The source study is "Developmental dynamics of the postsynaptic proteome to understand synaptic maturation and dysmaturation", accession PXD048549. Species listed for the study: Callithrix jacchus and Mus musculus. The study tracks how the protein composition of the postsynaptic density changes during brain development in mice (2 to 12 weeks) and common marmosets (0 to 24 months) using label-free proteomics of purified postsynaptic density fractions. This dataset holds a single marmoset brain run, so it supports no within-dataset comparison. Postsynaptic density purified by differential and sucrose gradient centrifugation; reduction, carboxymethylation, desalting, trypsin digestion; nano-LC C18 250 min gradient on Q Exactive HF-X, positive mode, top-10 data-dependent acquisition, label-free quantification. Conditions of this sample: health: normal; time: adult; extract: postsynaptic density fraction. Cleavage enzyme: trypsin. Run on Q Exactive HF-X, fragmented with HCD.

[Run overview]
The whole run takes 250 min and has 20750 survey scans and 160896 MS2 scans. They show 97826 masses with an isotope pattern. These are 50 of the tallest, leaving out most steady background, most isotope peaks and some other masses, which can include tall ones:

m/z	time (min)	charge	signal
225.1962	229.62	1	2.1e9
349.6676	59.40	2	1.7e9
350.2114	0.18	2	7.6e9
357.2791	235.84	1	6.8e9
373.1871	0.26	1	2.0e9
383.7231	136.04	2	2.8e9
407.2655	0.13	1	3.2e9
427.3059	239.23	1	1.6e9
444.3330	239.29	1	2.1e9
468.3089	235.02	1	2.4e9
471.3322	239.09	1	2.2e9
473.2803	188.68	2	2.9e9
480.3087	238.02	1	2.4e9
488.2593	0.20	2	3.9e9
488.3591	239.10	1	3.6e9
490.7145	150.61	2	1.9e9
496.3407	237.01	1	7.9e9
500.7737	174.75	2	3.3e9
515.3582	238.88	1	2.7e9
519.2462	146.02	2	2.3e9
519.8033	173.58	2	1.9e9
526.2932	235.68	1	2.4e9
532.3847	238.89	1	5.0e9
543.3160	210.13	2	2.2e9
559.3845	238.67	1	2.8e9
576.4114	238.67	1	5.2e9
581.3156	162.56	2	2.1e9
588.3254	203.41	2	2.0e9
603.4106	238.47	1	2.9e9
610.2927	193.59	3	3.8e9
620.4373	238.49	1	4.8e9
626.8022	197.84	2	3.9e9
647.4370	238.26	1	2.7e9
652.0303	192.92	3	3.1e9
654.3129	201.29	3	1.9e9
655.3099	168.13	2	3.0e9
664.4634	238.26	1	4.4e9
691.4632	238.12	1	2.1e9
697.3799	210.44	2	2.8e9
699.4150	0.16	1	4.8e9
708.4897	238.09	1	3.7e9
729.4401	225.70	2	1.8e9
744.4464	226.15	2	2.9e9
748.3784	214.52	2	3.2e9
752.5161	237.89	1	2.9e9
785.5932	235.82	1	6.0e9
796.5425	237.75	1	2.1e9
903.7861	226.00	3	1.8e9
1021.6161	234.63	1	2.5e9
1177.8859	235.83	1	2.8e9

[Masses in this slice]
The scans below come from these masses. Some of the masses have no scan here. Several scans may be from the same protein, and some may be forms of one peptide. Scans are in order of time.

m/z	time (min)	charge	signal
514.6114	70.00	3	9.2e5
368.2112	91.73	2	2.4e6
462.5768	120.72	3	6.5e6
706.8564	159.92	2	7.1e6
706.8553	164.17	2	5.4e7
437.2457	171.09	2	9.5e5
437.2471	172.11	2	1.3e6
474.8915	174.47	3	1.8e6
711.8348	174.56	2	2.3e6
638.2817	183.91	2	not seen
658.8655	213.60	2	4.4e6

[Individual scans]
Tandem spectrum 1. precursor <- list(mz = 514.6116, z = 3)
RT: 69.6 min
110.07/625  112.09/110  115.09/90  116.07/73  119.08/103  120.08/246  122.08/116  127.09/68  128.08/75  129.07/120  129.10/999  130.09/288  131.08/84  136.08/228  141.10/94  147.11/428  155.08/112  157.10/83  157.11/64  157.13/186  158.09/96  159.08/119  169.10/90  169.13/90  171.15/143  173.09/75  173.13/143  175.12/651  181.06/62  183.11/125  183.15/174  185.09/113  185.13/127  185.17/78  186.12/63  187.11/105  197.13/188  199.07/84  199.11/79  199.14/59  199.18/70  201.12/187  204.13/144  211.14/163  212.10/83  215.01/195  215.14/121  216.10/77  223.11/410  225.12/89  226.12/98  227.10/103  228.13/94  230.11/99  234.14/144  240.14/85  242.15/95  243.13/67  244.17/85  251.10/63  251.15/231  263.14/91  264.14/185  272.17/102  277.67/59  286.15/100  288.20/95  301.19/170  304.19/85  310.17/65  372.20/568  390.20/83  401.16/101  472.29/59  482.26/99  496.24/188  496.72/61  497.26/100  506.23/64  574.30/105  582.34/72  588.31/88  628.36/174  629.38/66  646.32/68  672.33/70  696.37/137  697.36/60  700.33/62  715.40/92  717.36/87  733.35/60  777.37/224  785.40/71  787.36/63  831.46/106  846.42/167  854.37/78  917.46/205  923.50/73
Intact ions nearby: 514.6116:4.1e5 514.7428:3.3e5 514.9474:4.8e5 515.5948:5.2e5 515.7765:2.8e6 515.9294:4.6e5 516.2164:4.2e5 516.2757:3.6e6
Call: RSQPINLNHYATK
Match probability: 99%
Peak identities:
| m/z | ion |
|---|---|
| 129.10 | y1-H2O |
| 110.07 | H immonium |
| 372.20 | b3 |
| 147.11 | y1 |
| 130.09 | y1-NH3 |
| 136.08 | Y immonium |
| 301.19 | y3-H2O |
| 696.37 | b6 |
| 112.09 | R-NH3 immonium |
| 482.26 | y4 |
| 923.50 | b8 |
| 116.07 | y2-NH3(2+) |
| 582.34 | b5 |
| 310.17 | y5(2+) |
| 733.35 | y6 |

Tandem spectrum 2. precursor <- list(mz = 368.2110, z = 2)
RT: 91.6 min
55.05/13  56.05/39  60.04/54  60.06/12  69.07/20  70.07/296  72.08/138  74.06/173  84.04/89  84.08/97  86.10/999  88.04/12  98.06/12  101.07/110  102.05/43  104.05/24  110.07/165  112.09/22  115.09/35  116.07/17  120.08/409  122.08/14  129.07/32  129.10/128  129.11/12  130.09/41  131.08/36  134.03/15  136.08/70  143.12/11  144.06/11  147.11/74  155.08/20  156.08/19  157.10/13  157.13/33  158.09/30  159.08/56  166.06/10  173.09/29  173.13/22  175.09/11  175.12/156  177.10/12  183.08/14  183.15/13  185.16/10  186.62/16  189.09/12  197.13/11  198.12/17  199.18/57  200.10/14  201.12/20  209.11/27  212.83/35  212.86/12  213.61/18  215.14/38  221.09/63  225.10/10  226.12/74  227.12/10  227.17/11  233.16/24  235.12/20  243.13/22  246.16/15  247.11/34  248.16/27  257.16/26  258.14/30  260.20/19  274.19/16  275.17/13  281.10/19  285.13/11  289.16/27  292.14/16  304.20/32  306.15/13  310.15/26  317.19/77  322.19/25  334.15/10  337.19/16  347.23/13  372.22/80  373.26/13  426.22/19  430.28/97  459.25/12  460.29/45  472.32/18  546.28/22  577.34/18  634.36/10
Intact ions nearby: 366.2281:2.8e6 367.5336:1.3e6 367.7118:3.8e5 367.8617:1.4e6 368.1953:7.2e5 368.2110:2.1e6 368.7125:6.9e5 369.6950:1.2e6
Call: TGFLAAR
Match probability: 99%
Peak identities:
| m/z | ion |
|---|---|
| 86.10 | L/I immonium |
| 120.08 | F immonium |
| 74.06 | a1 |
| 175.12 | y1 |
| 430.28 | y4 |
| 317.19 | y3 |
| 159.08 | b2 |
| 131.08 | a2 |
| 158.09 | y1-NH3 |
| 112.09 | R-NH3 immonium |
| 577.34 | y5 |
| 246.16 | y2 |
| 306.15 | b3 |
| 129.11 | R immonium |
| 634.36 | y6 |

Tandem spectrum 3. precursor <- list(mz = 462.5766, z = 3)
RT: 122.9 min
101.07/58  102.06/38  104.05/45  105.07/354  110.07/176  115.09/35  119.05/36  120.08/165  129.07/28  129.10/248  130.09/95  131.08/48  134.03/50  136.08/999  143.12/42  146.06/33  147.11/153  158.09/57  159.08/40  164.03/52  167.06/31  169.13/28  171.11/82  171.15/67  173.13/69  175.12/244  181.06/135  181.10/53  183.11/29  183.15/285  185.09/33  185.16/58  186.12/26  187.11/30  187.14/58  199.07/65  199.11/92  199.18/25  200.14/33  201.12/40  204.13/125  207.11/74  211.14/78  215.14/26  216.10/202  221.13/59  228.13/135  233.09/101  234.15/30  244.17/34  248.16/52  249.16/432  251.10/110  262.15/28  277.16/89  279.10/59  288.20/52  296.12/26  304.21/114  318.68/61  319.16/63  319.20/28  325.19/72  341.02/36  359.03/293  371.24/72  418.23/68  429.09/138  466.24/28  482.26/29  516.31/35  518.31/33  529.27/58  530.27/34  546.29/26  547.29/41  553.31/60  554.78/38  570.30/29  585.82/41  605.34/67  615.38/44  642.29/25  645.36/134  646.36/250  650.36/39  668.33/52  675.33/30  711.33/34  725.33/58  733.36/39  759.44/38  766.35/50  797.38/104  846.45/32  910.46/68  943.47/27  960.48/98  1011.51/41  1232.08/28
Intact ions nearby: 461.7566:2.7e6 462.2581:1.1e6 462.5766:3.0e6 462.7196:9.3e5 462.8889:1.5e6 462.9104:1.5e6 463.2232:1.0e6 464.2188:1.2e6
Against scan 1, this peptide measures about 156.11 Da lighter. The peaks in common include that scan's y1, y4 and y6. Moved by the same mass: scan 1's b3 to 216.10 (b2 here).
Call: SQPINLNHYATK
Match probability: 99%
Peak identities:
| m/z | ion |
|---|---|
| 136.08 | Y immonium |
| 129.10 | y1-H2O |
| 216.10 | b2 |
| 110.07 | H immonium |
| 147.11 | y1 |
| 960.48 | y8 |
| 130.09 | y1-NH3 |
| 325.19 | PIN internal |
| 199.07 | b2-NH3 |
| 101.07 | Q immonium |
| 248.16 | y2 |
| 585.82 | y10(2+) |
| 733.36 | y6 |
| 846.45 | y7 |
| 482.26 | y4 |
| 319.20 | y3 |
| 943.47 | y8-NH3 |
| 296.12 | b3-NH3 |
Probably co-isolated: YIVQVDGK, charge 2, m/z 461.26; its peaks: y2 204.13, b2 277.16, y3 319.16, y4 418.23, y5 546.29, y6 645.36

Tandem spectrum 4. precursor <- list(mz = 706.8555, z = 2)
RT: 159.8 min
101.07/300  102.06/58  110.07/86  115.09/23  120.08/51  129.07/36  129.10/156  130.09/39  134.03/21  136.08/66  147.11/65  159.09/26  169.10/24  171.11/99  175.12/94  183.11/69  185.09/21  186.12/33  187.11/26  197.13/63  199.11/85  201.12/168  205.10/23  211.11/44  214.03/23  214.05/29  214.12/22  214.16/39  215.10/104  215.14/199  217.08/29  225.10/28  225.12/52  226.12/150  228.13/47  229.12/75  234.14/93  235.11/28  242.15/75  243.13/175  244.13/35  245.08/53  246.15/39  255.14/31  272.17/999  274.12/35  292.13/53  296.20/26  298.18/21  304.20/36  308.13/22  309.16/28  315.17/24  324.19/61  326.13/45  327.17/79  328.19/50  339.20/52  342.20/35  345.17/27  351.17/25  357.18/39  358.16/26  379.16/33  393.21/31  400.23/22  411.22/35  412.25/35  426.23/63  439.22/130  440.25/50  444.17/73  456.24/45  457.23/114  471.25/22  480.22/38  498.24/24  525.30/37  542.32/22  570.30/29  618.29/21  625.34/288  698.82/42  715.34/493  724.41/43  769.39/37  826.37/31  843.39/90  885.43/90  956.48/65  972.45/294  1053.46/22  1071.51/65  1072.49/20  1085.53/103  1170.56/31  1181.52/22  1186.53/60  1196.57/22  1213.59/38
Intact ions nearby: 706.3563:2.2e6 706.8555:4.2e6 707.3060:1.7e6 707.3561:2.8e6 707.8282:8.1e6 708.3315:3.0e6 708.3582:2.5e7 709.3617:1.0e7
Call: EIVDLQPGSSDPR
Match probability: 99%
Peak identities:
| m/z | ion |
|---|---|
| 272.17 | y2 |
| 715.34 | y7 |
| 101.07 | Q immonium |
| 215.14 | a2 |
| 243.13 | b2 |
| 439.22 | b4-H2O |
| 457.23 | b4 |
| 175.12 | y1 |
| 843.39 | y8 |
| 444.17 | PGSSD internal |
| 956.48 | y9 |
| 1071.51 | y10 |
| 324.19 | b3-H2O |
| 102.06 | a1 |
| 339.20 | LQP internal |
| 225.12 | b2-H2O |
| 328.19 | IVD internal |
| 456.24 | VDLQ internal |
| 357.18 | DLQ internal |
| 342.20 | b3 |
| 1170.56 | y11 |
| 826.37 | y8-NH3 |
| 255.14 | y2-NH3 |
| 570.30 | b5 |
| 542.32 | a5 |
| 618.29 | y6 |

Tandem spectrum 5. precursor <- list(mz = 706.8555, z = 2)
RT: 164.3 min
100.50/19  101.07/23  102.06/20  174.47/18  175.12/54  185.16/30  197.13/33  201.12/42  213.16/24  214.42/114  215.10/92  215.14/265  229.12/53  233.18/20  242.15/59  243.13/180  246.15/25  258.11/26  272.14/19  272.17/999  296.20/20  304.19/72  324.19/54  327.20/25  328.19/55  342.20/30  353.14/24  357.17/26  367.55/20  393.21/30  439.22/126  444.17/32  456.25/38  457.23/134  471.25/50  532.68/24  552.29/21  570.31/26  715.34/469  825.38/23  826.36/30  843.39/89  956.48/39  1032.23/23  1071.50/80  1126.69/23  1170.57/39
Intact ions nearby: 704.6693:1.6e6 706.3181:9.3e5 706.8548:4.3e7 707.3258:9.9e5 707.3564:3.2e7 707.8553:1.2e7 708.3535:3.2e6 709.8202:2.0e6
Same precursor as scan 4, but 5 min later. Recurring here: scan 4's b5, y1, y2, y7, y8, y9, y10 and y11.
Call: EIVDLQPGSSDPR
Match probability: 99%
Peak identities:
| m/z | ion |
|---|---|
| 272.17 | y2 |
| 715.34 | y7 |
| 215.14 | a2 |
| 243.13 | b2 |
| 457.23 | b4 |
| 439.22 | b4-H2O |
| 215.10 | VD internal |
| 843.39 | y8 |
| 1071.50 | y10 |
| 242.15 | LQ internal |
| 328.19 | IVD internal |
| 324.19 | b3-H2O |
| 175.12 | y1 |
| 229.12 | DL internal |
| 201.12 | DL-CO internal |
| 1170.57 | y11 |
| 956.48 | y9 |
| 456.25 | VDLQ internal |
| 444.17 | PGSSD internal |
| 826.36 | y8-NH3 |
| 185.16 | IV-CO internal |
| 342.20 | b3 |
| 357.17 | DLQ internal |
| 570.31 | b5 |
| 213.16 | IV internal |
| 825.38 | y8-H2O |
| 101.07 | Q immonium |
| 102.06 | a1 |

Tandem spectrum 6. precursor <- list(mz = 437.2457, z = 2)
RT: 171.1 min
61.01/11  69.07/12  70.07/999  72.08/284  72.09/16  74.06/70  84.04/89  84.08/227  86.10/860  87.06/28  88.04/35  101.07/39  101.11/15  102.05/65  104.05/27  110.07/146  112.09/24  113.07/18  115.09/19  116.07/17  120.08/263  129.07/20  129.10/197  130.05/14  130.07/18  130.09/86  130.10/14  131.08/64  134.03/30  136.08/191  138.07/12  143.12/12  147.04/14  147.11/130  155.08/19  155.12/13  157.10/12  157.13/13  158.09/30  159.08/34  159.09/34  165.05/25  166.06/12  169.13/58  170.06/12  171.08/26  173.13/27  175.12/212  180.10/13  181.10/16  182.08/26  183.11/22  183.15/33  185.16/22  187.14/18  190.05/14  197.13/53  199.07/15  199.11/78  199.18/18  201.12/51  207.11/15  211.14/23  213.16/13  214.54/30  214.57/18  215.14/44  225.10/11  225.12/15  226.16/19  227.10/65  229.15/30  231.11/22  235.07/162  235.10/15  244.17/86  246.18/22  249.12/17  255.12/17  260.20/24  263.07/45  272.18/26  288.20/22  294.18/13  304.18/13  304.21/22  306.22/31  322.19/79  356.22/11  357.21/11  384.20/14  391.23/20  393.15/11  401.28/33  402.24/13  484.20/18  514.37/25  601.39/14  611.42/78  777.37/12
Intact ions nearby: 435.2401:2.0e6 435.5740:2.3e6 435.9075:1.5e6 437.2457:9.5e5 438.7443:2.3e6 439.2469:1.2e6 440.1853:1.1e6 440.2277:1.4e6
Call: TC(cm)PLLLR
Match probability: 98%
Peak identities:
| m/z | ion |
|---|---|
| 70.07 | P immonium |
| 86.10 | L/I immonium |
| 175.12 | y1 |
| 235.07 | a2 |
| 611.42 | y5 |
| 74.06 | a1 |
| 263.07 | b2 |
| 401.28 | y3 |
| 183.15 | PL-CO internal |
| 306.22 | y5(2+) |
| 158.09 | y1-NH3 |
| 514.37 | y4 |
| 112.09 | R-NH3 immonium |
| 211.14 | PL internal |
| 288.20 | y2 |

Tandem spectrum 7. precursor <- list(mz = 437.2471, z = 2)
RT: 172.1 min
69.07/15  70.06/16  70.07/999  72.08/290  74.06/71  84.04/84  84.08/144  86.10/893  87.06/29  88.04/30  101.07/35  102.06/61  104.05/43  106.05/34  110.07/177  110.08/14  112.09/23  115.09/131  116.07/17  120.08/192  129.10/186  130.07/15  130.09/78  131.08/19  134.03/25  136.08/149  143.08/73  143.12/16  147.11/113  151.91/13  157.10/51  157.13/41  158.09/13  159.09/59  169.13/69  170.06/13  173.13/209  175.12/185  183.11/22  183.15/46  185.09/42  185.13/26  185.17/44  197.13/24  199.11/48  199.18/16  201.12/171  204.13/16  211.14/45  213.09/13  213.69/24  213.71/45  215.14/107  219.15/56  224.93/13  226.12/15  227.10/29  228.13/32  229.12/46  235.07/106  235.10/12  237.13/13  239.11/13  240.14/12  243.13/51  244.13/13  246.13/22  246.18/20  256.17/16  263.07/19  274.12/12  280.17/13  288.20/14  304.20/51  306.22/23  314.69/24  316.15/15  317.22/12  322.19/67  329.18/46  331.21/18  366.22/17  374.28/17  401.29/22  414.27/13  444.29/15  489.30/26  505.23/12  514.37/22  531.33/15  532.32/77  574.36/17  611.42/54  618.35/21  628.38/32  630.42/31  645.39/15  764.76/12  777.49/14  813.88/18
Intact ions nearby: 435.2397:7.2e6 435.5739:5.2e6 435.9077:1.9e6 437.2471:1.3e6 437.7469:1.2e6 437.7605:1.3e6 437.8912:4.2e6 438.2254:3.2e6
The same precursor as scan 6. Recurring here: that scan's b2, y1, y2, y3, y4, y5 and y5(2+).
Call: TC(cm)PLLLR
Match probability: 95%
Peak identities:
| m/z | ion |
|---|---|
| 70.07 | P immonium |
| 86.10 | L/I immonium |
| 175.12 | y1 |
| 235.07 | a2 |
| 74.06 | a1 |
| 611.42 | y5 |
| 112.09 | R-NH3 immonium |
| 306.22 | y5(2+) |
| 401.29 | y3 |
| 514.37 | y4 |
| 263.07 | b2 |
| 288.20 | y2 |
| 158.09 | y1-NH3 |

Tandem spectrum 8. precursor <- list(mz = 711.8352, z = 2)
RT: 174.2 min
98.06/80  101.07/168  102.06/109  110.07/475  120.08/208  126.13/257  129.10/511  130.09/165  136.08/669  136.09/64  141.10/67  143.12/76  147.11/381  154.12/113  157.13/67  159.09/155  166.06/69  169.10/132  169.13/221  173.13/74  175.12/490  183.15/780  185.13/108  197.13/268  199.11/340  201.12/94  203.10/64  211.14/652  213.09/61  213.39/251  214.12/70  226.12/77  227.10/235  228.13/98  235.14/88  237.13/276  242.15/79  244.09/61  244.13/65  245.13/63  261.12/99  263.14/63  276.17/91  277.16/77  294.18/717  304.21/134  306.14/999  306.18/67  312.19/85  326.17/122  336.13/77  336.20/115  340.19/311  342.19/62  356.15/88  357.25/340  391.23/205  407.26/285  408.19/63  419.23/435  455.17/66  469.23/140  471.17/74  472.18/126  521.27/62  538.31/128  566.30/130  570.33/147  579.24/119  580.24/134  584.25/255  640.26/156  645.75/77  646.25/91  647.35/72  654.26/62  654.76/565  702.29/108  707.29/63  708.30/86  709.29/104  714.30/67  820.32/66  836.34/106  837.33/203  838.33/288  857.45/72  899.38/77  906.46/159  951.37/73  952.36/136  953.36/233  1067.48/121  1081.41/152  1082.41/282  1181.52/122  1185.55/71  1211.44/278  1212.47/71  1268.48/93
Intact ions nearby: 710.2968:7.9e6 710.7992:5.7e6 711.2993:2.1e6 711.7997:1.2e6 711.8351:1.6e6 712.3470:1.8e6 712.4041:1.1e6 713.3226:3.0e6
Call: AGLNC(cm)STETMPIK
Match probability: 90%
Peak identities:
| m/z | ion |
|---|---|
| 129.10 | y1-H2O |
| 147.11 | y1 |
| 357.25 | y3 |
| 101.07 | a2 |
| 130.09 | y1-NH3 |
| 906.46 | y8 |
| 1181.52 | y10 |
| 1067.48 | y9 |
| 102.06 | E immonium |
| 242.15 | b3 |

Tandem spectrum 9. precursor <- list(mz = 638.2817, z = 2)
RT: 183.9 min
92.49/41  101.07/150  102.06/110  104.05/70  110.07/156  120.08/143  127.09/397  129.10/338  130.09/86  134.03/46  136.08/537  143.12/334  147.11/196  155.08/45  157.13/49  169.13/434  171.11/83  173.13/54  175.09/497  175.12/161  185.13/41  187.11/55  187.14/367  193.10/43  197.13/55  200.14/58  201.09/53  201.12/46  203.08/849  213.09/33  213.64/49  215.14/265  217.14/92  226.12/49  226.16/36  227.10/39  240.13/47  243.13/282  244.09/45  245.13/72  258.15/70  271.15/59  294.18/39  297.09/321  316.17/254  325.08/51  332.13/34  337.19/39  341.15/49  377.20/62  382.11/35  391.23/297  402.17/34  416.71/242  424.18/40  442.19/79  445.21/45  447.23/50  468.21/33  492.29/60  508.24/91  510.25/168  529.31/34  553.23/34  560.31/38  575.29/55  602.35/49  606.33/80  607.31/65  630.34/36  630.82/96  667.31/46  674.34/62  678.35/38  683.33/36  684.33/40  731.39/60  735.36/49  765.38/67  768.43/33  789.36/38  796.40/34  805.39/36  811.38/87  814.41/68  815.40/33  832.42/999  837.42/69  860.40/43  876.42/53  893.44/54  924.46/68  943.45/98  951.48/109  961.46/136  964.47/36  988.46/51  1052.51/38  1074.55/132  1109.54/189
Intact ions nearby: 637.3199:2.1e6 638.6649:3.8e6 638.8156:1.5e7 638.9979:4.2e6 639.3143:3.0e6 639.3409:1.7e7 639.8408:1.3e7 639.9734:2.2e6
Call: C(cm)YGYEGIDAVK
Match probability: 50%
Peak identities:
| m/z | ion |
|---|---|
| 136.08 | Y immonium |
| 129.10 | y1-H2O |
| 297.09 | a2 |
| 147.11 | y1 |
| 102.06 | E immonium |
| 951.48 | y9 |
| 130.09 | y1-NH3 |
| 731.39 | y7 |
| 325.08 | b2 |
| 602.35 | y6 |
| 134.03 | a1 |
| 382.11 | b3 |

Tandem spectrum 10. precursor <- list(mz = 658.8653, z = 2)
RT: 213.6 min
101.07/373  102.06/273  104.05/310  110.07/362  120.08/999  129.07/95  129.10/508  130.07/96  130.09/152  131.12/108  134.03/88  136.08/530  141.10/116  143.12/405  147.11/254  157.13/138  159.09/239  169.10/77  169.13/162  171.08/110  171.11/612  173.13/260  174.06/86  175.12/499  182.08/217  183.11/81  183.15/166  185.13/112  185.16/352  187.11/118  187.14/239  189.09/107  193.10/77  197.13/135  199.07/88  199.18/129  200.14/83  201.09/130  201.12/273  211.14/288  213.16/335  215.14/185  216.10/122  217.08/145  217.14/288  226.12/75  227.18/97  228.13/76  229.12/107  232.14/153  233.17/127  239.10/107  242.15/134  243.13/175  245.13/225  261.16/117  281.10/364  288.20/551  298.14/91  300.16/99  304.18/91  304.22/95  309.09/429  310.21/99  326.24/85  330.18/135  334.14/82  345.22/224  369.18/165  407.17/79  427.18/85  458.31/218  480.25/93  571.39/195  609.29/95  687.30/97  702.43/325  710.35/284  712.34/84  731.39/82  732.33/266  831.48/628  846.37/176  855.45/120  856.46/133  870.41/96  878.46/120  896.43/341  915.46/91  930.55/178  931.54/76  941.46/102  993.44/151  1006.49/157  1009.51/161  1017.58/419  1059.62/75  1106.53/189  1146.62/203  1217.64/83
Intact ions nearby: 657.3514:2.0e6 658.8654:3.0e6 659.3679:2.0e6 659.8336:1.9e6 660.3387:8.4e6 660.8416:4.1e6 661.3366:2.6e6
Call: VAESVEMLILGR
Match probability: 99%
Peak identities:
| m/z | ion |
|---|---|
| 831.48 | y7 |
| 171.11 | b2 |
| 175.12 | y1 |
| 1017.58 | y9 |
| 143.12 | a2 |
| 702.43 | y6 |
| 104.05 | M immonium |
| 102.06 | E immonium |
| 345.22 | y3 |
| 458.31 | y4 |
| 1146.62 | y10 |
| 571.39 | y5 |
| 930.55 | y8 |
| 369.18 | b4-H2O |
| 232.14 | y2 |
| 300.16 | b3 |
Probably co-isolated: FC(cm)IWTESAFR, charge 2, m/z 659.30; its peaks: b2 309.09, y4 480.25, y6 710.35, y7 896.43, y8 1009.51

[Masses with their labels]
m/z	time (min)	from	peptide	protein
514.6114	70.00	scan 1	RSQPINLNHYATK	NINJ2
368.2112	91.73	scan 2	TGFLAAR	NINJ2
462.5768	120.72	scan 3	SQPINLNHYATK	NINJ2
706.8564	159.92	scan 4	EIVDLQPGSSDPR	NINJ2
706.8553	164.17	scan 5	EIVDLQPGSSDPR	NINJ2
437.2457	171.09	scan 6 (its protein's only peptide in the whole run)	TC(cm)PLLLR	Sap18 (rests on one peptide)
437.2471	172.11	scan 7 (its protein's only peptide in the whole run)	TC(cm)PLLLR	Sap18 (rests on one peptide)
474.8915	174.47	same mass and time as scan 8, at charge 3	AGLNC(cm)STETMPIK	Eif2s1
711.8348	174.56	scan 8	AGLNC(cm)STETMPIK	Eif2s1
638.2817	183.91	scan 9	C(cm)YGYEGIDAVK (uncertain)	Eif2s1, if the peptide is right
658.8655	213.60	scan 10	VAESVEMLILGR	Solute carrier family 2, facilitated glucose transporter member 3 (F7IFU7)

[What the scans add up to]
- Scans 1, 2, 3, 4 and 5: 4 peptides of Ninjurin-2 (NINJ2, U3FQP2). These scans cover residues 53-78 and 178-184 of its 190 residues.